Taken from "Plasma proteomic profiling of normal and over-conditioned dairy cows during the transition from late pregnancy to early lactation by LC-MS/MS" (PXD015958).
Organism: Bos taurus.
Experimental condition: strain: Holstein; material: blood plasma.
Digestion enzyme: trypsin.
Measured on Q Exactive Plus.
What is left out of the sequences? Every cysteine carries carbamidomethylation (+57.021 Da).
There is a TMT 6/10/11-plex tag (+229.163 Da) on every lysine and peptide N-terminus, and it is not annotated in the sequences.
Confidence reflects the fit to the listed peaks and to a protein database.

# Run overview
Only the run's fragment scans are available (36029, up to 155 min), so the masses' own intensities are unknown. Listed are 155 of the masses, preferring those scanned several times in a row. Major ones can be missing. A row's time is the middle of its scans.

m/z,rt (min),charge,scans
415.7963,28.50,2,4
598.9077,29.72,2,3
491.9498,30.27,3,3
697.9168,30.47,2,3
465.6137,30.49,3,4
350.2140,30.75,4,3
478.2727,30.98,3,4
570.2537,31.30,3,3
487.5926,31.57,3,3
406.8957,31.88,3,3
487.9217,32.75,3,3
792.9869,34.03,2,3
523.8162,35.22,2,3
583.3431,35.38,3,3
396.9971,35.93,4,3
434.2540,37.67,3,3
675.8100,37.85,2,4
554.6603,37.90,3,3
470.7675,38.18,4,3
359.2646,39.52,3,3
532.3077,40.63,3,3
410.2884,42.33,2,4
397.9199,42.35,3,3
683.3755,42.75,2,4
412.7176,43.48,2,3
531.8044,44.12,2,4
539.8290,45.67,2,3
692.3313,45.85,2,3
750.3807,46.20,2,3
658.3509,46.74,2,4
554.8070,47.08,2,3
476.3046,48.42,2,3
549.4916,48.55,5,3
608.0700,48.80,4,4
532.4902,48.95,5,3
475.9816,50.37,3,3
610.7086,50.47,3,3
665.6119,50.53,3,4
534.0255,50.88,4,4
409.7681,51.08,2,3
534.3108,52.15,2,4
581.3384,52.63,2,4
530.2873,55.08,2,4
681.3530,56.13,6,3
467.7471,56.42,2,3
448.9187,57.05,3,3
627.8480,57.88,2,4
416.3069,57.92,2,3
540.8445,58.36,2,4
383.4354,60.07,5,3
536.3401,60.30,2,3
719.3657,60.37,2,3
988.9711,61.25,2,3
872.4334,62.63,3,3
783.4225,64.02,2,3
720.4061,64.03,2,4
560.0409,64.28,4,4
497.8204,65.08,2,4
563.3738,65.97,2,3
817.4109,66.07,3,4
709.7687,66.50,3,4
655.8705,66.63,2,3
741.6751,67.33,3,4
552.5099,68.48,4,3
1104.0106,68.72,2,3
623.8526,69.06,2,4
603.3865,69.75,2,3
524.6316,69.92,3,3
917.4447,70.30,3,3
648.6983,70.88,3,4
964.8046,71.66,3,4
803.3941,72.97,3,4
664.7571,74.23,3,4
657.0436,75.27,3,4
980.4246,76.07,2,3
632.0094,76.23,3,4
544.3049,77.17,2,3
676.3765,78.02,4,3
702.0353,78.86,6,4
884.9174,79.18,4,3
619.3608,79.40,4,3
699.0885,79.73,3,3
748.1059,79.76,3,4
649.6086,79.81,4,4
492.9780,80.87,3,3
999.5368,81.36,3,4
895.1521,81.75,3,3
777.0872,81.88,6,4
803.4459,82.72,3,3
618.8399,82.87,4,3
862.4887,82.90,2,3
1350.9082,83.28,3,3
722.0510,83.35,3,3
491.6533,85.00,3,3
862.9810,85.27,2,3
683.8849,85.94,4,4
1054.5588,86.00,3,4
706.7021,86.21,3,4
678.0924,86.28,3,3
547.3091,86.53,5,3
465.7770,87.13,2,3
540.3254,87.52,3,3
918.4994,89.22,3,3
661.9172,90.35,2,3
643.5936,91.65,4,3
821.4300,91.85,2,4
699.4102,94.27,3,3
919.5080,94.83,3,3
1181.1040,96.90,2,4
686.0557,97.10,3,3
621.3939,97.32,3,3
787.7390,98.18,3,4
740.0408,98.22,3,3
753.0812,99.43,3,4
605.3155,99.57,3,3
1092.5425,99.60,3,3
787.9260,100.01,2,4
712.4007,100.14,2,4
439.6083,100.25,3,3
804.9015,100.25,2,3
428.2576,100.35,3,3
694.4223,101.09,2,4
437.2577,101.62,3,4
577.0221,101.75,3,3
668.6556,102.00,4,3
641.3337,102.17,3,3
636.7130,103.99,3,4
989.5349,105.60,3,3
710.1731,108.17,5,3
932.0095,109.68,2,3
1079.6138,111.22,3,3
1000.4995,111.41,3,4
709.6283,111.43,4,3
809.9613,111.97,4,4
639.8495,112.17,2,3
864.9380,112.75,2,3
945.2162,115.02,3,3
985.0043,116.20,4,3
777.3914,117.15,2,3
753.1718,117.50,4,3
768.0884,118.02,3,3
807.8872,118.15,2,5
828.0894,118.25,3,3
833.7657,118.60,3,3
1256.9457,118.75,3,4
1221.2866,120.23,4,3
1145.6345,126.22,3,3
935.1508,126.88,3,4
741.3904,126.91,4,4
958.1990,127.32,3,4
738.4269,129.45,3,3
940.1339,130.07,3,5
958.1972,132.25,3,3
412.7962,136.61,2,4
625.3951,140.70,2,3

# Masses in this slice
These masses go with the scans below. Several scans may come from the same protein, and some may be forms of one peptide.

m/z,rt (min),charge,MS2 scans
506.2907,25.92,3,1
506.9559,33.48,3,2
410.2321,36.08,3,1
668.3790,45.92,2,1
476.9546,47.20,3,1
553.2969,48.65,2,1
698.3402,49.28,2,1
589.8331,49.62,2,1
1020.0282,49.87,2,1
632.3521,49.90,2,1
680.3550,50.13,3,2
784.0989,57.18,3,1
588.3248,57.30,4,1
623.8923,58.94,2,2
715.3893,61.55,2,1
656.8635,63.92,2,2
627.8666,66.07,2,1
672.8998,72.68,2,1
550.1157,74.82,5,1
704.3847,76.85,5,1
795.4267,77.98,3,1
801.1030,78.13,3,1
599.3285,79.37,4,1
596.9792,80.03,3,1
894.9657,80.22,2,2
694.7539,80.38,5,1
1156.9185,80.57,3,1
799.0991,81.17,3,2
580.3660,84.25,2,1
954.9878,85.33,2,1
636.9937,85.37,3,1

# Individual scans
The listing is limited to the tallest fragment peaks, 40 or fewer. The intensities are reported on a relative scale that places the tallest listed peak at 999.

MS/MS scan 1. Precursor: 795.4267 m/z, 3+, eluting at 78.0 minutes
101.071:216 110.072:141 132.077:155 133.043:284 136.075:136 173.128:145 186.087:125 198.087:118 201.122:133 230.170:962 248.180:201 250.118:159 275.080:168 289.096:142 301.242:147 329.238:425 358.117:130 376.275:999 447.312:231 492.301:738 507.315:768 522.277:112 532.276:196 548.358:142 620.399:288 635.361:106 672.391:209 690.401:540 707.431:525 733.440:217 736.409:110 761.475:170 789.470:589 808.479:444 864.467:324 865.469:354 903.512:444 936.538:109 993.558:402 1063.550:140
Assignment: VYPTVNCQSLGQTSLMK (prob. 0.99)
Protein: a variant or close relative of Kininogen-1 (KNG1, P01044)
Annotated peaks:
101.071 216 imm. Q
110.072 141 ?
132.077 155 ?
133.043 284 imm. C(cam)
136.075 136 imm. Y
173.128 145 int(TV-CO)
186.087 125 int(GQ)
198.087 118 ?
201.122 133 int(TV)
230.170 962 cleaved tag
248.180 201 ?
250.118 159 ?
275.080 168 int(NC)
289.096 142 int(CQ)
301.242 147 a1
329.238 425 b1
358.117 130 ?
376.275 999 y1
447.312 231 ?
492.301 738 b2
507.315 768 y2
522.277 112 ?
532.276 196 ?
548.358 142 ?
620.399 288 y3
635.361 106 ?
672.391 209 b4-H2O
690.401 540 b4
707.431 525 y4
733.440 217 ?
736.409 110 ?
761.475 170 a5
789.470 589 b5
808.479 444 y5
864.467 324 ?
865.469 354 ?
903.512 444 b6
936.538 109 y6
993.558 402 y7
1063.550 140 b7

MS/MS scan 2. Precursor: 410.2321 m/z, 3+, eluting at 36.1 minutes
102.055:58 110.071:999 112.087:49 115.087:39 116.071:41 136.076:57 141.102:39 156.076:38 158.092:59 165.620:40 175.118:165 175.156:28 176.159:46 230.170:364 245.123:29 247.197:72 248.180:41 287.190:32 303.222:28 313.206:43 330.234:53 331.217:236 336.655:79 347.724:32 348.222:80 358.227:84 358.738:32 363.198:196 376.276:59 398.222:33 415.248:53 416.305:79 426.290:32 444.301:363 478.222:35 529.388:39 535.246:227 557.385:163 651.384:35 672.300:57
Assignment: TLIHGDTSR (prob. 0.75) or anything else (prob. 0.25)
Annotated peaks:
102.055 58 ?
110.071 999 imm. H
112.087 49 imm. R-NH3
115.087 39 ?
116.071 41 ?
136.076 57 ?
141.102 39 ?
156.076 38 ?
158.092 59 y1-NH3
165.620 40 ?
175.118 165 y1
175.156 28 ?
176.159 46 ?
230.170 364 cleaved tag
245.123 29 y2-NH3
247.197 72 ?
248.180 41 ?
287.190 32 ?
303.222 28 a1
313.206 43 ?
330.234 53 ?
331.217 236 b1
336.655 79 y6++
347.724 32 b4++
348.222 80 ?
358.227 84 ?
358.738 32 ?
363.198 196 y3
376.276 59 ?
398.222 33 ?
415.248 53 ?
416.305 79 a2
426.290 32 b2-H2O
444.301 363 b2
478.222 35 y4
529.388 39 a3
535.246 227 y5
557.385 163 b3
651.384 35 ?
672.300 57 y6

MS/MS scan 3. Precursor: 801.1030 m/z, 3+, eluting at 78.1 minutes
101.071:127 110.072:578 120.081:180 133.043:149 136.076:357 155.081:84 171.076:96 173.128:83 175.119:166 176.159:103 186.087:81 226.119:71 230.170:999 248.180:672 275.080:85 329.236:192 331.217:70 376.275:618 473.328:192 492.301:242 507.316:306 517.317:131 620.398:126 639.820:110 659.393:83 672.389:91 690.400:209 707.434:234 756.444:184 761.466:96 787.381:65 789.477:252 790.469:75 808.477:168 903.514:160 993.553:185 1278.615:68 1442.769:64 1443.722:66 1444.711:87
Assignment: VYP(+15.99)TVNCQSLGQTSLMK selected as M+1 (prob. 0.60) or VYPTVNCQSLGQTSLM(+15.99)K selected as M+1 (prob. 0.10) or anything else (prob. 0.30)
The doubt is over which residue is modified.
Protein: a variant or close relative of Kininogen-1 (KNG1, P01044), if the peptide is right
Annotated peaks, assuming the first:
101.071 127 imm. Q
110.072 578 ?
120.081 180 ?
133.043 149 imm. C(cam)
136.076 357 imm. Y
155.081 84 ?
171.076 96 ?
173.128 83 ?
175.119 166 ?
176.159 103 ?
186.087 81 ?
226.119 71 ?
230.170 999 cleaved tag
248.180 672 ?
275.080 85 ?
329.236 192 b1
331.217 70 ?
376.275 618 y1
473.328 192 ?
492.301 242 b2
507.316 306 y2
517.317 131 ?
620.398 126 y3
639.820 110 ?
659.393 83 ?
672.389 91 ?
690.400 209 y4-NH3
707.434 234 y4
756.444 184 ?
761.466 96 ?
787.381 65 ?
789.477 252 ?
790.469 75 y5-H2O
808.477 168 y5
903.514 160 ?
993.553 185 y7
1278.615 68 ?
1442.769 64 ?
1443.722 66 ?
1444.711 87 ?

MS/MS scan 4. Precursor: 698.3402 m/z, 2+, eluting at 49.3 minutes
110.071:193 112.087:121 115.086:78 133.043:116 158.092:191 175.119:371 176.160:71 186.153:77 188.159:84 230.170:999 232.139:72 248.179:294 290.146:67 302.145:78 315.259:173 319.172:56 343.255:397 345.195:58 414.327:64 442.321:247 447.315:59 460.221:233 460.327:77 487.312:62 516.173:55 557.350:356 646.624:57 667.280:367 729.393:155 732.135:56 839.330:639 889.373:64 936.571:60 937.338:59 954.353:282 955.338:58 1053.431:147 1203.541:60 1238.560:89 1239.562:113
Assignment: LVN(+0.98)GDTSCSGR (prob. 0.99)
Protein: CD5 molecule like (CD5L, A6QNW7)
Annotated peaks:
110.071 193 ?
112.087 121 imm. R-NH3
115.086 78 ?
133.043 116 imm. C(cam)
158.092 191 y1-NH3
175.119 371 y1
176.160 71 ?
186.153 77 ?
188.159 84 ?
230.170 999 cleaved tag
232.139 72 y2
248.179 294 ?
290.146 67 ?
302.145 78 y3-NH3
315.259 173 a1
319.172 56 y3
343.255 397 b1
345.195 58 ?
414.327 64 a2
442.321 247 b2
447.315 59 ?
460.221 233 ?
460.327 77 ?
487.312 62 ?
516.173 55 ?
557.350 356 b3
646.624 57 ?
667.280 367 y6
729.393 155 b5
732.135 56 ?
839.330 639 y8
889.373 64 ?
936.571 60 ?
937.338 59 y9-NH3
954.353 282 y9
955.338 58 ?
1053.431 147 y10
1203.541 60 b10-H2O
1238.560 89 ?
1239.562 113 ?

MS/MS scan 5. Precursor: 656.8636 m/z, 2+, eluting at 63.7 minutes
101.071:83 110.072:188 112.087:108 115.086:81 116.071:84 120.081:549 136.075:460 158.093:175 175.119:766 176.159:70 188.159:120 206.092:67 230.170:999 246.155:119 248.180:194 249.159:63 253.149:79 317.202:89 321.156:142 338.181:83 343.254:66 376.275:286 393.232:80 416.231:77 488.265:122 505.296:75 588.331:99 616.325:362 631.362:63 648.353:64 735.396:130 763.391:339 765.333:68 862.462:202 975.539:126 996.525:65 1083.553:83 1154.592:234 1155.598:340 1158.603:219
Assignment: SGNQFVLYR (prob. 0.99)
Protein: Kininogen-1 (KNG1, P01044) (or a close relative)
Annotated peaks:
101.071 83 imm. Q
110.072 188 ?
112.087 108 imm. R-NH3
115.086 81 ?
116.071 84 ?
120.081 549 imm. F
136.075 460 imm. Y
158.093 175 y1-NH3
175.119 766 y1
176.159 70 ?
188.159 120 ?
206.092 67 ?
230.170 999 cleaved tag
246.155 119 ?
248.180 194 ?
249.159 63 ?
253.149 79 ?
317.202 89 b1
321.156 142 y2-NH3
338.181 83 y2
343.254 66 ?
376.275 286 ?
393.232 80 ?
416.231 77 ?
488.265 122 b3
505.296 75 ?
588.331 99 a4
616.325 362 b4
631.362 63 ?
648.353 64 precursor-NH3++
735.396 130 a5
763.391 339 b5
765.333 68 ?
862.462 202 b6
975.539 126 b7
996.525 65 y8
1083.553 83 ?
1154.592 234 ?
1155.598 340 ?
1158.603 219 ?

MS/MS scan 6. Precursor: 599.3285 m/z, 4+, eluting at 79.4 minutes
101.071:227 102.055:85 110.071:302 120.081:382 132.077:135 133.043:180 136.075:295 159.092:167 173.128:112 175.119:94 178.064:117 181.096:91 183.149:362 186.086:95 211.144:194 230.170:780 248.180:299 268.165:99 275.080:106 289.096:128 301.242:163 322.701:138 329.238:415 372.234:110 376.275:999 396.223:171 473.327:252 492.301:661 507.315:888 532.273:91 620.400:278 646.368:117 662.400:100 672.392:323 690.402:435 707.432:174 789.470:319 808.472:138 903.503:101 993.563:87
Assignment: VYPTVNCQPLGQTSLMK (prob. 0.99)
Protein: Kininogen-1 (KNG1, P01044) (or a close relative)
Annotated peaks:
101.071 227 imm. Q
102.055 85 ?
110.071 302 ?
120.081 382 ?
132.077 135 ?
133.043 180 imm. C(cam)
136.075 295 imm. Y
159.092 167 ?
173.128 112 ?
175.119 94 ?
178.064 117 ?
181.096 91 ?
183.149 362 int(PL-CO)
186.086 95 int(GQ)
211.144 194 int(PL)
230.170 780 cleaved tag
248.180 299 ?
268.165 99 int(PLG)
275.080 106 int(NC)
289.096 128 int(CQ)
301.242 163 a1
322.701 138 ?
329.238 415 b1
372.234 110 ?
376.275 999 y1
396.223 171 int(QPLG)
473.327 252 ?
492.301 661 b2
507.315 888 y2
532.273 91 ?
620.400 278 y3
646.368 117 ?
662.400 100 ?
672.392 323 b4-H2O
690.402 435 b4
707.432 174 y4
789.470 319 b5
808.472 138 y5
903.503 101 ?
993.563 87 y7

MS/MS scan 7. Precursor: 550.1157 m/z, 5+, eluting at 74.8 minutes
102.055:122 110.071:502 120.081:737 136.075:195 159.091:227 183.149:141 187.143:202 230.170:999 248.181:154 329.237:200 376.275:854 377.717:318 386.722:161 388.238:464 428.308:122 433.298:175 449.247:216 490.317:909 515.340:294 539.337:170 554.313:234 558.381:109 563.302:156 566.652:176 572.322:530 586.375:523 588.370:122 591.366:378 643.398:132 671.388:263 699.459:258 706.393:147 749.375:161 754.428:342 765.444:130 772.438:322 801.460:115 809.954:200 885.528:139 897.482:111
Assignment: VTGPQATTGTPLVTM(+15.99)RPASQAGK selected as M+3 (prob. 0.20) or WGSVTHQSVGVVKAFSANGK (prob. 0.10) or anything else (prob. 0.70)
Different peptides fit this precursor.
Protein: Host cell factor 1 (HCFC1, E1BGF3), if the peptide is right
Annotated peaks, assuming the first:
102.055 122 ?
110.071 502 ?
120.081 737 ?
136.075 195 ?
159.091 227 ?
183.149 141 ?
187.143 202 ?
230.170 999 cleaved tag
248.181 154 ?
329.237 200 b1
376.275 854 y1
377.717 318 ?
386.722 161 y6-H2O++
388.238 464 ?
428.308 122 ?
433.298 175 y2
449.247 216 ?
490.317 909 ?
515.340 294 ?
539.337 170 ?
554.313 234 ?
558.381 109 ?
563.302 156 ?
566.652 176 ?
572.322 530 ?
586.375 523 ?
588.370 122 ?
591.366 378 ?
643.398 132 ?
671.388 263 ?
699.459 258 ?
706.393 147 ?
749.375 161 ?
754.428 342 ?
765.444 130 b6-H2O
772.438 322 y6-H2O
801.460 115 ?
809.954 200 ?
885.528 139 ?
897.482 111 ?

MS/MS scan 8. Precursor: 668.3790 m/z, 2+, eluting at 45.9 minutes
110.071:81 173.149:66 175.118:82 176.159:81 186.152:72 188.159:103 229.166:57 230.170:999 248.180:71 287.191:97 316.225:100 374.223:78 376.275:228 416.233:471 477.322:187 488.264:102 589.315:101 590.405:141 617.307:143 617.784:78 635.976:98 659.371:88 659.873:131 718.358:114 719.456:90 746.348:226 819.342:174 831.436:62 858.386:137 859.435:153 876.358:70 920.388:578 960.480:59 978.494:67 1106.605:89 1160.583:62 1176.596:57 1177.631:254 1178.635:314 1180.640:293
Assignment: GSNEELTK (prob. 0.99)
Protein: Kininogen-1 (KNG1, P01044) (or a close relative)
Annotated peaks:
110.071 81 ?
173.149 66 ?
175.118 82 ?
176.159 81 ?
186.152 72 ?
188.159 103 ?
229.166 57 ?
230.170 999 cleaved tag
248.180 71 ?
287.191 97 b1
316.225 100 ?
374.223 78 b2
376.275 228 y1
416.233 471 y5-NH3++
477.322 187 y2
488.264 102 b3
589.315 101 a4
590.405 141 y3
617.307 143 b4
617.784 78 ?
635.976 98 ?
659.371 88 precursor-H2O++
659.873 131 precursor-H2O++ 13C
718.358 114 a5
719.456 90 ?
746.348 226 b5
819.342 174 ?
831.436 62 a6
858.386 137 ?
859.435 153 b6
876.358 70 ?
920.388 578 ?
960.480 59 b7
978.494 67 ?
1106.605 89 ?
1160.583 62 ?
1176.596 57 ?
1177.631 254 ?
1178.635 314 ?
1180.640 293 ?

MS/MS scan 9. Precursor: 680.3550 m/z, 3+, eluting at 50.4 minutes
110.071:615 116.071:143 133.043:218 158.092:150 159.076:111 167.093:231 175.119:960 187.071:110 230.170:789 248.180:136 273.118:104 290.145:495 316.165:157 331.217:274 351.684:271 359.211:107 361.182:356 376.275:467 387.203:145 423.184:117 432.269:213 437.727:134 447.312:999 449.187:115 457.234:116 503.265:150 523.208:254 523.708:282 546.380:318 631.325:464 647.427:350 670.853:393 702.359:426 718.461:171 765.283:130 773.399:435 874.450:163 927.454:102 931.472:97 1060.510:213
Assignment: DSAQAATGECTATVAK (prob. 0.99)
Protein: Kininogen-1 (KNG1, P01044)
Annotated peaks:
110.071 615 ?
116.071 143 ?
133.043 218 imm. C(cam)
158.092 150 ?
159.076 111 ?
167.093 231 ?
175.119 960 ?
187.071 110 ?
230.170 789 cleaved tag
248.180 136 ?
273.118 104 ?
290.145 495 ?
316.165 157 ?
331.217 274 ?
351.684 271 ?
359.211 107 ?
361.182 356 ?
376.275 467 y1
387.203 145 ?
423.184 117 ?
432.269 213 ?
437.727 134 ?
447.312 999 y2
449.187 115 ?
457.234 116 ?
503.265 150 b3
523.208 254 ?
523.708 282 ?
546.380 318 y3
631.325 464 b4
647.427 350 y4
670.853 393 ?
702.359 426 b5
718.461 171 y5
765.283 130 ?
773.399 435 b6
874.450 163 b7
927.454 102 ?
931.472 97 b8
1060.510 213 b9

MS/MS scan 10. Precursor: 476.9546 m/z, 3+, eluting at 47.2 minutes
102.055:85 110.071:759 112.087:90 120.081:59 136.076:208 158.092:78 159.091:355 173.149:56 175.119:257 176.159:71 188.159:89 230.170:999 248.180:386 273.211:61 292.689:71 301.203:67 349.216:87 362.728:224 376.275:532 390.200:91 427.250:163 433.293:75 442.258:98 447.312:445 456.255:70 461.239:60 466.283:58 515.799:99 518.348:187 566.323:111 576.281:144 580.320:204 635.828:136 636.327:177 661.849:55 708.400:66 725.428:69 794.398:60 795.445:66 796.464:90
Assignment: RGPGGAWAAK (prob. 0.90)
Protein: Serum amyloid A protein (SAA1, P35541) (or a close relative)
Annotated peaks:
102.055 85 ?
110.071 759 ?
112.087 90 imm. R-NH3
120.081 59 ?
136.076 208 ?
158.092 78 ?
159.091 355 imm. W
173.149 56 ?
175.119 257 ?
176.159 71 ?
188.159 89 ?
230.170 999 cleaved tag
248.180 386 ?
273.211 61 ?
292.689 71 ?
301.203 67 ?
349.216 87 ?
362.728 224 ?
376.275 532 y1
390.200 91 ?
427.250 163 ?
433.293 75 ?
442.258 98 ?
447.312 445 y2
456.255 70 b7++
461.239 60 ?
466.283 58 ?
515.799 99 ?
518.348 187 y3
566.323 111 ?
576.281 144 ?
580.320 204 ?
635.828 136 ?
636.327 177 ?
661.849 55 ?
708.400 66 b6-NH3
725.428 69 b6
794.398 60 ?
795.445 66 ?
796.464 90 ?

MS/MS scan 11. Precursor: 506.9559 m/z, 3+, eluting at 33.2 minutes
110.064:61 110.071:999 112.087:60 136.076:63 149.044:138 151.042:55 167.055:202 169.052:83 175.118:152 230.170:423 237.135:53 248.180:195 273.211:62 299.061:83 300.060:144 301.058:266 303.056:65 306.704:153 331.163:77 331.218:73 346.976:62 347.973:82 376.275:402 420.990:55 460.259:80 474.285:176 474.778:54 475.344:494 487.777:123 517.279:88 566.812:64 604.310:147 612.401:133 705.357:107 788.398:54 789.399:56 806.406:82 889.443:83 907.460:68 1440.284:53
Assignment: TEGSTTTHVK (prob. 0.99)
Protein: a variant or close relative of Kininogen-1 (KNG1, P01044)
Annotated peaks:
110.064 61 ?
110.071 999 imm. H
112.087 60 ?
136.076 63 ?
149.044 138 ?
151.042 55 ?
167.055 202 ?
169.052 83 ?
175.118 152 ?
230.170 423 cleaved tag
237.135 53 int(HV)
248.180 195 ?
273.211 62 ?
299.061 83 ?
300.060 144 ?
301.058 266 ?
303.056 65 ?
306.704 153 y3++
331.163 77 ?
331.218 73 b1
346.976 62 ?
347.973 82 ?
376.275 402 y1
420.990 55 ?
460.259 80 b2
474.285 176 ?
474.778 54 ?
475.344 494 y2
487.777 123 ?
517.279 88 b3
566.812 64 ?
604.310 147 b4
612.401 133 y3
705.357 107 b5
788.398 54 b6-H2O
789.399 56 ?
806.406 82 b6
889.443 83 b7-H2O
907.460 68 b7
1440.284 53 ?

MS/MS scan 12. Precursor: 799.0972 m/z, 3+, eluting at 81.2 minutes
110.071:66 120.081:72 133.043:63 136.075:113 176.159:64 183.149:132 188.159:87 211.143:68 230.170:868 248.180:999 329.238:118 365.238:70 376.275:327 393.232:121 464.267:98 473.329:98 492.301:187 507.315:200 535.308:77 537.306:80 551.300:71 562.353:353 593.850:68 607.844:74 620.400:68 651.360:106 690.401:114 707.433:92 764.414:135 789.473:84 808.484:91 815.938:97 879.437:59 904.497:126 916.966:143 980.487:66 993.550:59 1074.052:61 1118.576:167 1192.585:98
Relative to scan 6, the neutral mass is about 0.98 Da heavier. The peaks in common include scan 6's b4, b5, y1, y2, y3, y4, y5 and y7.
Assignment: VYPTVN(+0.98)CQPLGQTSLMK (prob. 0.99)
Protein: Kininogen-1 (KNG1, P01044) (or a close relative)
Annotated peaks:
110.071 66 ?
120.081 72 ?
133.043 63 imm. C(cam)
136.075 113 imm. Y
176.159 64 ?
183.149 132 ?
188.159 87 ?
211.143 68 ?
230.170 868 cleaved tag
248.180 999 ?
329.238 118 b1
365.238 70 ?
376.275 327 y1
393.232 121 ?
464.267 98 ?
473.329 98 ?
492.301 187 b2
507.315 200 y2
535.308 77 ?
537.306 80 ?
551.300 71 ?
562.353 353 ?
593.850 68 ?
607.844 74 ?
620.400 68 y3
651.360 106 ?
690.401 114 b4
707.433 92 y4
764.414 135 ?
789.473 84 b5
808.484 91 y5
815.938 97 ?
879.437 59 ?
904.497 126 b6
916.966 143 ?
980.487 66 ?
993.550 59 y7
1074.052 61 ?
1118.576 167 ?
1192.585 98 b8

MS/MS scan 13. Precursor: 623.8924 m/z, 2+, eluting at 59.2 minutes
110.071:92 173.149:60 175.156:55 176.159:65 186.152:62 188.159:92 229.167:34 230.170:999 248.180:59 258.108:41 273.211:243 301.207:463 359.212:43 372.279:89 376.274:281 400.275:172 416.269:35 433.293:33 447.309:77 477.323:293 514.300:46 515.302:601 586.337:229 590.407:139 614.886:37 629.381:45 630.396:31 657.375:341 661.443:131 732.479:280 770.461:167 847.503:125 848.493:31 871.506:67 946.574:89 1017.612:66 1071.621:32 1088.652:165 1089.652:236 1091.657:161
Assignment: AVDAALTK (prob. 0.99)
Protein: Kininogen-1 (KNG1, P01044) (or a close relative)
Annotated peaks:
110.071 92 ?
173.149 60 ?
175.156 55 ?
176.159 65 ?
186.152 62 ?
188.159 92 ?
229.167 34 ?
230.170 999 cleaved tag
248.180 59 ?
258.108 41 int(DAA)
273.211 243 a1
301.207 463 b1
359.212 43 ?
372.279 89 a2
376.274 281 y1
400.275 172 b2
416.269 35 ?
433.293 33 ?
447.309 77 ?
477.323 293 y2
514.300 46 ?
515.302 601 b3
586.337 229 b4
590.407 139 y3
614.886 37 precursor-H2O++
629.381 45 a5
630.396 31 ?
657.375 341 b5
661.443 131 y4
732.479 280 y5
770.461 167 b6
847.503 125 y6
848.493 31 ?
871.506 67 b7
946.574 89 y7
1017.612 66 ?
1071.621 32 ?
1088.652 165 ?
1089.652 236 ?
1091.657 161 ?

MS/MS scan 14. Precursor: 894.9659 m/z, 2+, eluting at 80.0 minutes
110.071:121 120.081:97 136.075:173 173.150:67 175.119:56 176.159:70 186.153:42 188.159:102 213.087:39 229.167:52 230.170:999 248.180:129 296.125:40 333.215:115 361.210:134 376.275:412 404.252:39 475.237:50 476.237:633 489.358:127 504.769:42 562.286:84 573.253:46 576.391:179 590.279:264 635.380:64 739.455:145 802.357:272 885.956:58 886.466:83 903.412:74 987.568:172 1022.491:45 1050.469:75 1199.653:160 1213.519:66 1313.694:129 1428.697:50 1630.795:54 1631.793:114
Assignment: MDNPDTFYSLK (prob. 0.99)
Protein: Kininogen-1 (KNG1, P01044) (or a close relative)
Annotated peaks:
110.071 121 ?
120.081 97 imm. F
136.075 173 imm. Y
173.150 67 ?
175.119 56 ?
176.159 70 ?
186.153 42 ?
188.159 102 ?
213.087 39 int(PD)
229.167 52 ?
230.170 999 cleaved tag
248.180 129 ?
296.125 40 ?
333.215 115 a1
361.210 134 b1
376.275 412 y1
404.252 39 ?
475.237 50 ?
476.237 633 b2
489.358 127 y2
504.769 42 ?
562.286 84 a3
573.253 46 b3-NH3
576.391 179 y3
590.279 264 b3
635.380 64 ?
739.455 145 y4
802.357 272 b5
885.956 58 precursor-H2O++
886.466 83 ?
903.412 74 b6
987.568 172 y6
1022.491 45 ?
1050.469 75 b7
1199.653 160 y8
1213.519 66 ?
1313.694 129 y9
1428.697 50 ?
1630.795 54 ?
1631.793 114 ?

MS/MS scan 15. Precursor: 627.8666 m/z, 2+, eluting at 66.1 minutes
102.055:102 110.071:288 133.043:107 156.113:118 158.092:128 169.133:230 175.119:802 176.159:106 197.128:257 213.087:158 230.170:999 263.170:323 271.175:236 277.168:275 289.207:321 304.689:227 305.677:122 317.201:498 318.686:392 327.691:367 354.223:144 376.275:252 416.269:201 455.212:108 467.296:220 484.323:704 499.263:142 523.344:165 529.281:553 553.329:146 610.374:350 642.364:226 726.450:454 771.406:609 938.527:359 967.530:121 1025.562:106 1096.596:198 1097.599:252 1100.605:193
Assignment: SPDLEPVLR (prob. 0.99)
Protein: Kininogen-1 (KNG1, P01044) (or a close relative)
Annotated peaks:
102.055 102 imm. E
110.071 288 ?
133.043 107 ?
156.113 118 ?
158.092 128 y1-NH3
169.133 230 int(PV-CO)
175.119 802 y1
176.159 106 ?
197.128 257 int(PV)
213.087 158 int(PD)
230.170 999 cleaved tag
263.170 323 ?
271.175 236 y2-NH3
277.168 275 ?
289.207 321 a1
304.689 227 ?
305.677 122 ?
317.201 498 b1
318.686 392 ?
327.691 367 ?
354.223 144 ?
376.275 252 ?
416.269 201 ?
455.212 108 int(PDLE)
467.296 220 y4-NH3
484.323 704 y4
499.263 142 ?
523.344 165 ?
529.281 553 b3
553.329 146 ?
610.374 350 ?
642.364 226 b4
726.450 454 y6
771.406 609 b5
938.527 359 y8
967.530 121 b7
1025.562 106 ?
1096.596 198 ?
1097.599 252 ?
1100.605 193 ?

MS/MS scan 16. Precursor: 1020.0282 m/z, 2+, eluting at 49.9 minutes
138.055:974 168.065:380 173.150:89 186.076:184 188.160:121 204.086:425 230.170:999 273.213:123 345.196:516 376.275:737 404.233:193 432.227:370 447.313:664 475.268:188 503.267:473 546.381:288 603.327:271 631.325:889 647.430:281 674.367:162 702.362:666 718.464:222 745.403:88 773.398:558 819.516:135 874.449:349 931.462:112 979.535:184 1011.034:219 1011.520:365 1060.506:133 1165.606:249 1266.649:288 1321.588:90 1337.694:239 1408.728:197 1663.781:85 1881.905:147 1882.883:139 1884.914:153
Same neutral mass as scan 9, at another charge. The peaks in common include scan 9's b7, b8, b9, y1, y2, y3, y4 and y5.
Assignment: DSAQAATGECTATVAK (prob. 0.99)
Protein: Kininogen-1 (KNG1, P01044)
Annotated peaks:
138.055 974 ?
168.065 380 ?
173.150 89 ?
186.076 184 ?
188.160 121 ?
204.086 425 ?
230.170 999 cleaved tag
273.213 123 ?
345.196 516 b1
376.275 737 y1
404.233 193 a2
432.227 370 b2
447.313 664 y2
475.268 188 a3
503.267 473 b3
546.381 288 y3
603.327 271 a4
631.325 889 b4
647.430 281 y4
674.367 162 a5
702.362 666 b5
718.464 222 y5
745.403 88 a6
773.398 558 b6
819.516 135 y6
874.449 349 b7
931.462 112 b8
979.535 184 y7
1011.034 219 precursor-H2O++
1011.520 365 precursor-NH3++
1060.506 133 b9
1165.606 249 y9
1266.649 288 y10
1321.588 90 b11
1337.694 239 y11
1408.728 197 y12
1663.781 85 b15
1881.905 147 ?
1882.883 139 ?
1884.914 153 ?

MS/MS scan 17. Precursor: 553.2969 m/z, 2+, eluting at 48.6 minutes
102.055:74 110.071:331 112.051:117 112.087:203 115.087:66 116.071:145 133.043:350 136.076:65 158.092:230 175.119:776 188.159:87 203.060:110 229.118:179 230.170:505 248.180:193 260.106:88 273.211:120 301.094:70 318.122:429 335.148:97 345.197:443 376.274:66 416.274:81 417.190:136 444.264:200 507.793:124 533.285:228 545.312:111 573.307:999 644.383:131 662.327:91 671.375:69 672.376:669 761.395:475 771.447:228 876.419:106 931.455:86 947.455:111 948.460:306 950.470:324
Assignment: DVEVVCR (prob. 0.99)
Protein: CD5 molecule like (CD5L, A6QNW7)
Annotated peaks:
102.055 74 imm. E
110.071 331 ?
112.051 117 ?
112.087 203 imm. R-NH3
115.087 66 ?
116.071 145 ?
133.043 350 imm. C(cam)
136.076 65 ?
158.092 230 y1-NH3
175.119 776 y1
188.159 87 ?
203.060 110 ?
229.118 179 int(VE)
230.170 505 cleaved tag
248.180 193 ?
260.106 88 int(VC)
273.211 120 ?
301.094 70 ?
318.122 429 y2-NH3
335.148 97 y2
345.197 443 b1
376.274 66 ?
416.274 81 a2
417.190 136 y3-NH3
444.264 200 b2
507.793 124 ?
533.285 228 y4
545.312 111 a3
573.307 999 b3
644.383 131 a4
662.327 91 y5
671.375 69 ?
672.376 669 b4
761.395 475 y6
771.447 228 b5
876.419 106 ?
931.455 86 ?
947.455 111 ?
948.460 306 ?
950.470 324 ?

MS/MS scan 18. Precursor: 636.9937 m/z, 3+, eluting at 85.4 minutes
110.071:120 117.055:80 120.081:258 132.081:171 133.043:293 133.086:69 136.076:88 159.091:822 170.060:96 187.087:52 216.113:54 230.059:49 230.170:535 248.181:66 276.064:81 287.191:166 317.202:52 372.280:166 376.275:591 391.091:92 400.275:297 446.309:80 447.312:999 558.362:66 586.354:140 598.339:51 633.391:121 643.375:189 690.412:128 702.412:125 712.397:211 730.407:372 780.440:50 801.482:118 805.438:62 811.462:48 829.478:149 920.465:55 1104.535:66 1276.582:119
Assignment: GIWGSVCDDGWAK (prob. 0.99)
Protein: CD5 molecule like (CD5L, A6QNW7)
Annotated peaks:
110.071 120 ?
117.055 80 ?
120.081 258 ?
132.081 171 ?
133.043 293 imm. C(cam)
133.086 69 ?
136.076 88 ?
159.091 822 imm. W
170.060 96 ?
187.087 52 ?
216.113 54 ?
230.059 49 ?
230.170 535 cleaved tag
248.181 66 ?
276.064 81 int(CD)
287.191 166 b1
317.202 52 y3++
372.280 166 a2
376.275 591 y1
391.091 92 int(CDD)
400.275 297 b2
446.309 80 ?
447.312 999 y2
558.362 66 a3
586.354 140 b3
598.339 51 ?
633.391 121 y3
643.375 189 b4
690.412 128 y4
702.412 125 a5
712.397 211 b5-H2O
730.407 372 b5
780.440 50 ?
801.482 118 a6
805.438 62 y5
811.462 48 b6-H2O
829.478 149 b6
920.465 55 y6
1104.535 66 b8
1276.582 119 b10

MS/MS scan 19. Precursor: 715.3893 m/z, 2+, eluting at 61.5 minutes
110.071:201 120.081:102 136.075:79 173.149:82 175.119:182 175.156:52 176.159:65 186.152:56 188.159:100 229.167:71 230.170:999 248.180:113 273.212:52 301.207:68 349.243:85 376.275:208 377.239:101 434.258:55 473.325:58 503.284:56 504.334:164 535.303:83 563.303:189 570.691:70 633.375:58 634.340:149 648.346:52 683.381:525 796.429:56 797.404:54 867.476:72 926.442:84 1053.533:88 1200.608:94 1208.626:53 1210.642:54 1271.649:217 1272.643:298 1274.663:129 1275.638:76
Assignment: FGEAYEGAK (prob. 0.99)
Protein: Serum amyloid A protein (SAA1, P35541)
Annotated peaks:
110.071 201 ?
120.081 102 imm. F
136.075 79 imm. Y
173.149 82 ?
175.119 182 ?
175.156 52 ?
176.159 65 ?
186.152 56 ?
188.159 100 ?
229.167 71 ?
230.170 999 cleaved tag
248.180 113 ?
273.212 52 ?
301.207 68 ?
349.243 85 a1
376.275 208 y1
377.239 101 b1
434.258 55 b2
473.325 58 ?
503.284 56 ?
504.334 164 y3
535.303 83 a3
563.303 189 b3
570.691 70 ?
633.375 58 y4
634.340 149 b4
648.346 52 ?
683.381 525 ?
796.429 56 y5
797.404 54 b5
867.476 72 y6
926.442 84 b6
1053.533 88 y8
1200.608 94 ?
1208.626 53 ?
1210.642 54 ?
1271.649 217 ?
1272.643 298 ?
1274.663 129 ?
1275.638 76 ?

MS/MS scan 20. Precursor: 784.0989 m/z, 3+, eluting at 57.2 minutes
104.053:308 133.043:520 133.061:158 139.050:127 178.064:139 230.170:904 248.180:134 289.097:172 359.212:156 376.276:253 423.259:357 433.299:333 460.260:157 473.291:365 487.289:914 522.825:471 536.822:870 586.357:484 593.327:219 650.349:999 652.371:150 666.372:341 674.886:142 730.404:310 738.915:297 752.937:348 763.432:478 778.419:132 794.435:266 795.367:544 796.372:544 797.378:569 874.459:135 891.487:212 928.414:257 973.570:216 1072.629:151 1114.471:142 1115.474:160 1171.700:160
Assignment: KEEQVVCQQLGCGK (prob. 0.99)
Protein: CD5 molecule like (CD5L, A6QNW7)
Annotated peaks:
104.053 308 ?
133.043 520 imm. C(cam)
133.061 158 ?
139.050 127 ?
178.064 139 ?
230.170 904 cleaved tag
248.180 134 ?
289.097 172 int(CQ)
359.212 156 ?
376.276 253 y1
423.259 357 b3++
433.299 333 y2
460.260 157 ?
473.291 365 ?
487.289 914 b4++
522.825 471 ?
536.822 870 b5++
586.357 484 b6++
593.327 219 y3
650.349 999 y4
652.371 150 ?
666.372 341 b7++
674.886 142 ?
730.404 310 b8++
738.915 297 ?
752.937 348 ?
763.432 478 y5
778.419 132 precursor-NH3+++
794.435 266 b9++
795.367 544 ?
796.372 544 ?
797.378 569 ?
874.459 135 y6-NH3
891.487 212 y6
928.414 257 ?
973.570 216 b4
1072.629 151 b5
1114.471 142 ?
1115.474 160 ?
1171.700 160 b6

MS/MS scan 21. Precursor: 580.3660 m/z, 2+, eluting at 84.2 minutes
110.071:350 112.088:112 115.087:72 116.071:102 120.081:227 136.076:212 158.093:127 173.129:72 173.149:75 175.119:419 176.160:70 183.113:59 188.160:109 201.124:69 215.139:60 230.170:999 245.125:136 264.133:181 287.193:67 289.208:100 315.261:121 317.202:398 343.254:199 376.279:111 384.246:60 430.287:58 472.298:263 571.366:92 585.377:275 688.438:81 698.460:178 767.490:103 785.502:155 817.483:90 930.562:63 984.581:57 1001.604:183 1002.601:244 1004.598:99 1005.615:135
Assignment: LELLSLSR (prob. 0.99)
Protein: Carboxypeptidase N subunit 2 (CPN2, A6QP30)
Annotated peaks:
110.071 350 ?
112.088 112 imm. R-NH3
115.087 72 ?
116.071 102 ?
120.081 227 ?
136.076 212 ?
158.093 127 y1-NH3
173.129 72 ?
173.149 75 ?
175.119 419 y1
176.160 70 ?
183.113 59 ?
188.160 109 ?
201.124 69 ?
215.139 60 ?
230.170 999 cleaved tag
245.125 136 y2-NH3
264.133 181 ?
287.193 67 ?
289.208 100 ?
315.261 121 a1
317.202 398 ?
343.254 199 b1
376.279 111 ?
384.246 60 ?
430.287 58 ?
472.298 263 b2
571.366 92 precursor-H2O++
585.377 275 b3
688.438 81 y6
698.460 178 b4
767.490 103 b5-H2O
785.502 155 b5
817.483 90 y7
930.562 63 ?
984.581 57 ?
1001.604 183 ?
1002.601 244 ?
1004.598 99 ?
1005.615 135 ?

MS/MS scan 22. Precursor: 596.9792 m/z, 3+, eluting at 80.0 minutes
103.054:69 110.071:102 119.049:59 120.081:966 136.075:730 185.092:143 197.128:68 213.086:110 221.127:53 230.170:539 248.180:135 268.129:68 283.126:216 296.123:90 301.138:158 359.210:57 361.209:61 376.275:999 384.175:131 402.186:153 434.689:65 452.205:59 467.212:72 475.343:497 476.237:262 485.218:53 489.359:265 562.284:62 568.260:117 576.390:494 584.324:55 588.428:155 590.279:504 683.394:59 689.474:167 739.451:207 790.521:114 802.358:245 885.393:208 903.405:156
The same neutral mass as scan 14, at another charge and at about the same time. The peaks in common include scan 14's b2, b3, b5, b6, y1, y2, y3 and y4.
Assignment: MDNPDTFYSLK (prob. 0.99)
Protein: Kininogen-1 (KNG1, P01044) (or a close relative)
Annotated peaks:
103.054 69 ?
110.071 102 ?
119.049 59 ?
120.081 966 imm. F
136.075 730 imm. Y
185.092 143 int(PD-CO)
197.128 68 ?
213.086 110 int(PD)
221.127 53 ?
230.170 539 cleaved tag
248.180 135 ?
268.129 68 ?
283.126 216 ?
296.123 90 ?
301.138 158 ?
359.210 57 ?
361.209 61 b1
376.275 999 y1
384.175 131 ?
402.186 153 ?
434.689 65 ?
452.205 59 ?
467.212 72 ?
475.343 497 ?
476.237 262 b2
485.218 53 ?
489.359 265 y2
562.284 62 a3
568.260 117 ?
576.390 494 y3
584.324 55 ?
588.428 155 ?
590.279 504 b3
683.394 59 ?
689.474 167 ?
739.451 207 y4
790.521 114 ?
802.358 245 b5
885.393 208 b6-H2O
903.405 156 b6

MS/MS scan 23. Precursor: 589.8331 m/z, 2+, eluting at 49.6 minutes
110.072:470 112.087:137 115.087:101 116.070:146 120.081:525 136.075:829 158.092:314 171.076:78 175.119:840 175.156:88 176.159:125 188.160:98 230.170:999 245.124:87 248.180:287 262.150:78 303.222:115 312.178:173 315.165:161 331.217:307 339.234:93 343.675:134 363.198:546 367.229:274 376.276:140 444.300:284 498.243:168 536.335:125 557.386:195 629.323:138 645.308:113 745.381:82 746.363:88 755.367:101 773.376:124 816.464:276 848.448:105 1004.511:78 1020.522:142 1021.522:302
Assignment: TLISGDTSR (prob. 0.75) or anything else (prob. 0.25)
Annotated peaks:
110.072 470 ?
112.087 137 imm. R-NH3
115.087 101 ?
116.070 146 ?
120.081 525 ?
136.075 829 ?
158.092 314 y1-NH3
171.076 78 ?
175.119 840 y1
175.156 88 ?
176.159 125 ?
188.160 98 ?
230.170 999 cleaved tag
245.124 87 y2-NH3
248.180 287 ?
262.150 78 y2
303.222 115 a1
312.178 173 ?
315.165 161 ?
331.217 307 b1
339.234 93 ?
343.675 134 ?
363.198 546 y3
367.229 274 ?
376.276 140 ?
444.300 284 b2
498.243 168 ?
536.335 125 ?
557.386 195 b3
629.323 138 ?
645.308 113 ?
745.381 82 ?
746.363 88 ?
755.367 101 ?
773.376 124 ?
816.464 276 b6
848.448 105 y8
1004.511 78 ?
1020.522 142 ?
1021.522 302 ?

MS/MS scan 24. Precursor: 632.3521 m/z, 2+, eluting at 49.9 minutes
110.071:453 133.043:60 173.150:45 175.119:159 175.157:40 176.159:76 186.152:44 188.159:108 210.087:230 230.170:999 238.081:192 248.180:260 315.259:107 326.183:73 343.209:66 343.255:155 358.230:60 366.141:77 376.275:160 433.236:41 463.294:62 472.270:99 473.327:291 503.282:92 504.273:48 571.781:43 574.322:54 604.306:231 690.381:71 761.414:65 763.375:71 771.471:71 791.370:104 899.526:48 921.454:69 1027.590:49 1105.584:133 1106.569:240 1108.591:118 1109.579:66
Assignment: LCAGCPK (prob. 0.98)
Protein: Kininogen-1 (KNG1, P01044)
Annotated peaks:
110.071 453 ?
133.043 60 imm. C(cam)
173.150 45 ?
175.119 159 ?
175.157 40 ?
176.159 76 ?
186.152 44 ?
188.159 108 ?
210.087 230 ?
230.170 999 cleaved tag
238.081 192 ?
248.180 260 ?
315.259 107 a1
326.183 73 ?
343.209 66 ?
343.255 155 b1
358.230 60 ?
366.141 77 ?
376.275 160 y1
433.236 41 ?
463.294 62 ?
472.270 99 ?
473.327 291 y2
503.282 92 b2
504.273 48 ?
571.781 43 ?
574.322 54 b3
604.306 231 ?
690.381 71 y4
761.414 65 y5
763.375 71 a5
771.471 71 ?
791.370 104 b5
899.526 48 ?
921.454 69 y6
1027.590 49 ?
1105.584 133 ?
1106.569 240 ?
1108.591 118 ?
1109.579 66 ?

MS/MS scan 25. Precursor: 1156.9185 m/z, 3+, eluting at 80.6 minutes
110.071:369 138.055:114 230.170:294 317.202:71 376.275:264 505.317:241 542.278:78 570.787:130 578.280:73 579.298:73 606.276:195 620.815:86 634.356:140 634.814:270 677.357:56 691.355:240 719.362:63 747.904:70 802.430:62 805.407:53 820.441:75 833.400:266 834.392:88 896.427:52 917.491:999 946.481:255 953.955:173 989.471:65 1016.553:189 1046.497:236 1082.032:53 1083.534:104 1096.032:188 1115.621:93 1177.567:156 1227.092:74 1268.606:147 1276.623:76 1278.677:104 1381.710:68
Assignment: SCEINIHGQILHCDANVYVVPWEEK (prob. 0.99)
Protein: Kininogen-1 (KNG1, P01044) (or a close relative)
Annotated peaks:
110.071 369 imm. H
138.055 114 ?
230.170 294 cleaved tag
317.202 71 b1
376.275 264 y1
505.317 241 y2
542.278 78 b7++
570.787 130 b8++
578.280 73 a3
579.298 73 ?
606.276 195 b3
620.815 86 ?
634.356 140 y3
634.814 270 b9++
677.357 56 ?
691.355 240 b10++
719.362 63 b4
747.904 70 b11++
802.430 62 y4-H2O
805.407 53 a5
820.441 75 y4
833.400 266 b5
834.392 88 ?
896.427 52 b13++
917.491 999 y5
946.481 255 b6
953.955 173 b14++
989.471 65 b15++
1016.553 189 y6
1046.497 236 b16++
1082.032 53 ?
1083.534 104 b7
1096.032 188 b17++
1115.621 93 y7
1177.567 156 b18++
1227.092 74 b19++
1268.606 147 b9
1276.623 76 b20++
1278.677 104 y8
1381.710 68 b10

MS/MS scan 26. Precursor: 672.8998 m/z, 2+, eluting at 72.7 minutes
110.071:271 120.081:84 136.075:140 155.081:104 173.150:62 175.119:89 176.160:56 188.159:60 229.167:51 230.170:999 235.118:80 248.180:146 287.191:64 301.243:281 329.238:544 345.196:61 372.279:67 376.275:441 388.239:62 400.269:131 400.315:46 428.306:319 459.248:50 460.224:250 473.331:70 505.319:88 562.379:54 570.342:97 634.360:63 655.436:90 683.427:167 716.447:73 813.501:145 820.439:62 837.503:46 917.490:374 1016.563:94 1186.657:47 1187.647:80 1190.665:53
Relative to scan 25, this peptide measures about 2123.95 Da lighter. Recurring here: that scan's y1, y2, y3, y4, y5 and y6.
Assignment: VVPWEEK (prob. 0.99)
Protein: Kininogen-1 (KNG1, P01044) (or a close relative)
Annotated peaks:
110.071 271 ?
120.081 84 ?
136.075 140 ?
155.081 104 ?
173.150 62 ?
175.119 89 ?
176.160 56 ?
188.159 60 ?
229.167 51 ?
230.170 999 cleaved tag
235.118 80 ?
248.180 146 ?
287.191 64 ?
301.243 281 a1
329.238 544 b1
345.196 61 ?
372.279 67 ?
376.275 441 y1
388.239 62 ?
400.269 131 ?
400.315 46 a2
428.306 319 b2
459.248 50 y5++
460.224 250 ?
473.331 70 ?
505.319 88 y2
562.379 54 ?
570.342 97 ?
634.360 63 y3
655.436 90 ?
683.427 167 ?
716.447 73 ?
813.501 145 ?
820.439 62 y4
837.503 46 ?
917.490 374 y5
1016.563 94 y6
1186.657 47 ?
1187.647 80 ?
1190.665 53 ?

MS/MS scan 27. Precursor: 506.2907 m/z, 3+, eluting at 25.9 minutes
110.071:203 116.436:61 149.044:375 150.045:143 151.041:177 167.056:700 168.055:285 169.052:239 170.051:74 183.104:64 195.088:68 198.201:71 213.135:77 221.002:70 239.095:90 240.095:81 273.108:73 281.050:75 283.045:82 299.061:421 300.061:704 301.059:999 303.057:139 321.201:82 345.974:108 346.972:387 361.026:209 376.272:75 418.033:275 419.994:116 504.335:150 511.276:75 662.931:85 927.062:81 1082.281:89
Assignment: SHGLGHGHQK selected as M+1 (prob. 0.50) or anything else (prob. 0.50)
Protein: Kininogen-1 (KNG1, P01044) (or a close relative), if the peptide is right
Annotated peaks:
110.071 203 imm. H
116.436 61 ?
149.044 375 ?
150.045 143 ?
151.041 177 ?
167.056 700 ?
168.055 285 ?
169.052 239 ?
170.051 74 ?
183.104 64 ?
195.088 68 ?
198.201 71 ?
213.135 77 ?
221.002 70 ?
239.095 90 ?
240.095 81 ?
273.108 73 ?
281.050 75 ?
283.045 82 ?
299.061 421 ?
300.061 704 ?
301.059 999 ?
303.057 139 ?
321.201 82 y3++
345.974 108 ?
346.972 387 ?
361.026 209 ?
376.272 75 y1
418.033 275 ?
419.994 116 ?
504.335 150 y2
511.276 75 b3
662.931 85 ?
927.062 81 ?
1082.281 89 ?

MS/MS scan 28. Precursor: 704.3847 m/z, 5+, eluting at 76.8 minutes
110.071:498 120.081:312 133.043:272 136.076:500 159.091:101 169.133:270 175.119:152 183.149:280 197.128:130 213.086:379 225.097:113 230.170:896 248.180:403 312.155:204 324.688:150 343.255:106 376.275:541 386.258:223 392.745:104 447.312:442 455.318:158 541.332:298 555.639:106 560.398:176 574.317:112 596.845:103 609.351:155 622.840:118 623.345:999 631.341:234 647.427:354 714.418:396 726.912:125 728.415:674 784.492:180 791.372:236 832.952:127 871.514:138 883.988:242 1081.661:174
Against scan 24, this peptide measures about 2254.20 Da heavier. The peaks in common include scan 24's b1, b3, b5 and y1.
Assignment: LCAGCPKPIPVDSPDLEEPLSHSIAK (prob. 0.99)
Protein: Kininogen-1 (KNG1, P01044)
Annotated peaks:
110.071 498 imm. H
120.081 312 ?
133.043 272 imm. C(cam)
136.076 500 ?
159.091 101 ?
169.133 270 int(PV-CO)
175.119 152 ?
183.149 280 ?
197.128 130 int(PV)
213.086 379 int(PD)
225.097 113 int(SH)
230.170 896 cleaved tag
248.180 403 ?
312.155 204 int(PVD)
324.688 150 ?
343.255 106 b1
376.275 541 y1
386.258 223 ?
392.745 104 y5++
447.312 442 y2
455.318 158 int(PK)
541.332 298 y8++
555.639 106 y13+++
560.398 176 y3
574.317 112 b3
596.845 103 y9-H2O++
609.351 155 ?
622.840 118 ?
623.345 999 b7++
631.341 234 b4
647.427 354 y4
714.418 396 ?
726.912 125 y11++
728.415 674 b9++
784.492 180 y5
791.372 236 b5
832.952 127 y13++
871.514 138 y6
883.988 242 b12++
1081.661 174 y8

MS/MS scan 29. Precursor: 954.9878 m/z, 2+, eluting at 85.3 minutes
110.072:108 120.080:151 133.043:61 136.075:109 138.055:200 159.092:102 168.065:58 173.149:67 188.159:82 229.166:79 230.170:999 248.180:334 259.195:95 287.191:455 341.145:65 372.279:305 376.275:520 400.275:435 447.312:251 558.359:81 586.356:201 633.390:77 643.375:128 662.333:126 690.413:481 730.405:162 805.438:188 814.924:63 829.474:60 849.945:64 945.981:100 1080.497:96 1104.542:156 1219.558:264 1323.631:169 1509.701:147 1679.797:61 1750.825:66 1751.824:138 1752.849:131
Same neutral mass as scan 18, in a different charge state and at about the same time. Shared peaks include scan 18's b5, b6, b8, y1, y2, y3, y4 and y5.
Assignment: GIWGSVCDDGWAK (prob. 0.99)
Protein: CD5 molecule like (CD5L, A6QNW7)
Annotated peaks:
110.072 108 ?
120.080 151 ?
133.043 61 imm. C(cam)
136.075 109 ?
138.055 200 ?
159.092 102 imm. W
168.065 58 ?
173.149 67 ?
188.159 82 ?
229.166 79 ?
230.170 999 cleaved tag
248.180 334 ?
259.195 95 a1
287.191 455 b1
341.145 65 ?
372.279 305 a2
376.275 520 y1
400.275 435 b2
447.312 251 y2
558.359 81 a3
586.356 201 b3
633.390 77 y3
643.375 128 b4
662.333 126 ?
690.413 481 y4
730.405 162 b5
805.438 188 y5
814.924 63 ?
829.474 60 b6
849.945 64 ?
945.981 100 precursor-H2O++
1080.497 96 y7
1104.542 156 b8
1219.558 264 b9
1323.631 169 ?
1509.701 147 y11
1679.797 61 ?
1750.825 66 ?
1751.824 138 ?
1752.849 131 ?

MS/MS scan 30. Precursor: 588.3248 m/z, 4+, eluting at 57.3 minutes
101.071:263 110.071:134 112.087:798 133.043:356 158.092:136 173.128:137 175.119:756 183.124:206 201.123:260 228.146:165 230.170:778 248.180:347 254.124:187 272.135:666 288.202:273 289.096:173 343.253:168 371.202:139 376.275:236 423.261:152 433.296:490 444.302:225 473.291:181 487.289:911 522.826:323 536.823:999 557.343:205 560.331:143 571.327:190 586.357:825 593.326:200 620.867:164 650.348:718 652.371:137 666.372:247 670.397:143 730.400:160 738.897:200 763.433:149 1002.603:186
Same neutral mass as scan 20, in a different charge state and at about the same time. Shared peaks include that scan's b6++, b7++, b8++, y1, y2, y3, y4 and y5.
Assignment: KEEQVVCQQLGCGK (prob. 0.99)
Protein: CD5 molecule like (CD5L, A6QNW7)
Annotated peaks:
101.071 263 imm. Q
110.071 134 ?
112.087 798 ?
133.043 356 imm. C(cam)
158.092 136 ?
173.128 137 ?
175.119 756 ?
183.124 206 ?
201.123 260 ?
228.146 165 ?
230.170 778 cleaved tag
248.180 347 ?
254.124 187 ?
272.135 666 ?
288.202 273 ?
289.096 173 ?
343.253 168 ?
371.202 139 ?
376.275 236 y1
423.261 152 b3++
433.296 490 y2
444.302 225 ?
473.291 181 ?
487.289 911 b4++
522.826 323 ?
536.823 999 b5++
557.343 205 ?
560.331 143 ?
571.327 190 ?
586.357 825 b6++
593.326 200 y3
620.867 164 ?
650.348 718 y4
652.371 137 ?
666.372 247 b7++
670.397 143 ?
730.400 160 b8++
738.897 200 ?
763.433 149 y5
1002.603 186 ?

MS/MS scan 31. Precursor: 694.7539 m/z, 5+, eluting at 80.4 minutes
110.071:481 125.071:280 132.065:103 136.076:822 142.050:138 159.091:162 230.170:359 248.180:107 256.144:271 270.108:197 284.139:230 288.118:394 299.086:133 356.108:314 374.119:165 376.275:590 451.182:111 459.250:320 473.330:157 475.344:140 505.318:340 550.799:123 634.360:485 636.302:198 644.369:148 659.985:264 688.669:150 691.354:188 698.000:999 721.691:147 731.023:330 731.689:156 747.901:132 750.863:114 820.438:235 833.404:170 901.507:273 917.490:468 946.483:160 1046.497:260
Assignment: SCEINIHGQILHCDANVYVVPWEEK selected as M+1 (prob. 0.95)
Protein: Kininogen-1 (KNG1, P01044) (or a close relative)
Annotated peaks:
110.071 481 imm. H
125.071 280 ?
132.065 103 ?
136.076 822 imm. Y
142.050 138 ?
159.091 162 imm. W
230.170 359 cleaved tag
248.180 107 ?
256.144 271 int(PW-CO)
270.108 197 ?
284.139 230 int(PW)
288.118 394 ?
299.086 133 ?
356.108 314 ?
374.119 165 ?
376.275 590 y1
451.182 111 ?
459.250 320 y5++
473.330 157 ?
475.344 140 ?
505.318 340 y2
550.799 123 ?
634.360 485 y3
636.302 198 b14+++
644.369 148 ?
659.985 264 b15+++
688.669 150 ?
691.354 188 b10++
698.000 999 b16+++
721.691 147 ?
731.023 330 b17+++
731.689 156 ?
747.901 132 b11++
750.863 114 ?
820.438 235 y4
833.404 170 b5
901.507 273 ?
917.490 468 y5
946.483 160 b6
1046.497 260 b16++

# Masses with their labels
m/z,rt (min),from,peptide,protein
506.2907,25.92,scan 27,SHGLGHGHQK selected as M+1 (uncertain),"KNG1 (or a close relative), if the peptide is right"
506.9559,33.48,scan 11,TEGSTTTHVK,a variant or close relative of KNG1
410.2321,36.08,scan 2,TLIHGDTSR (uncertain),-
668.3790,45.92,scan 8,GSNEELTK,KNG1 (or a close relative)
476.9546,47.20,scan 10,RGPGGAWAAK,SAA1 (or a close relative)
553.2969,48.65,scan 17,DVEVVCR,CD5L
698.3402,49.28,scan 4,LVN(+0.98)GDTSCSGR,CD5L
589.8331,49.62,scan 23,TLISGDTSR (uncertain),-
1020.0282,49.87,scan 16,DSAQAATGECTATVAK,KNG1
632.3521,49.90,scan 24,LCAGCPK,KNG1
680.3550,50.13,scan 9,DSAQAATGECTATVAK,KNG1
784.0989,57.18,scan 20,KEEQVVCQQLGCGK,CD5L
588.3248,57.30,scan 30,KEEQVVCQQLGCGK,CD5L
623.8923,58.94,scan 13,AVDAALTK,KNG1 (or a close relative)
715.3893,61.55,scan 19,FGEAYEGAK,SAA1
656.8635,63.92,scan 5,SGNQFVLYR,KNG1 (or a close relative)
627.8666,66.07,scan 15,SPDLEPVLR,KNG1 (or a close relative)
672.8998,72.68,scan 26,VVPWEEK,KNG1 (or a close relative)
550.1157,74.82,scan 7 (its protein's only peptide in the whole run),VTGPQATTGTPLVTM(+15.99)RPASQAGK selected as M+3 (only a guess),"HCFC1, if the peptide is right (rests on one peptide)"
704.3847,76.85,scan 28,LCAGCPKPIPVDSPDLEEPLSHSIAK,KNG1
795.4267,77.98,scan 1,VYPTVNCQSLGQTSLMK,a variant or close relative of KNG1
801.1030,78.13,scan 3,VYP(+15.99)TVNCQSLGQTSLMK selected as M+1 (uncertain),"a variant or close relative of KNG1, if the peptide is right"
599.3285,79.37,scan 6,VYPTVNCQPLGQTSLMK,KNG1 (or a close relative)
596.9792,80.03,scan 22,MDNPDTFYSLK,KNG1 (or a close relative)
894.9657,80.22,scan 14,MDNPDTFYSLK,KNG1 (or a close relative)
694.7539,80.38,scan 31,SCEINIHGQILHCDANVYVVPWEEK selected as M+1,KNG1 (or a close relative)
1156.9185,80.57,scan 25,SCEINIHGQILHCDANVYVVPWEEK,KNG1 (or a close relative)
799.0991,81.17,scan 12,VYPTVN(+0.98)CQPLGQTSLMK,KNG1 (or a close relative)
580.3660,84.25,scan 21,LELLSLSR,CPN2
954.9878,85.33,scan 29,GIWGSVCDDGWAK,CD5L
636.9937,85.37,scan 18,GIWGSVCDDGWAK,CD5L

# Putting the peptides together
- Scans 1, 5, 6, 8, 9, 11, 12, 13, 14, 15, 16, 22, 24, 25, 26, 28 and 31: 13 peptides of Kininogen-1 (KNG1, P01044) or of its close relatives. Scans 3 and 27 may belong here too.
- Scans 4, 17, 18, 20, 29 and 30: 4 peptides of CD5 molecule like (CD5L, A6QNW7). These scans cover residues 57-63, 345-355 and 362-388 of its 451 residues.
- Scans 10 and 19: 2 peptides of Serum amyloid A protein (SAA1, P35541). These scans cover residues 24-32 and 64-73 of its 130 residues. 1 of the peptides could also come from a close relative.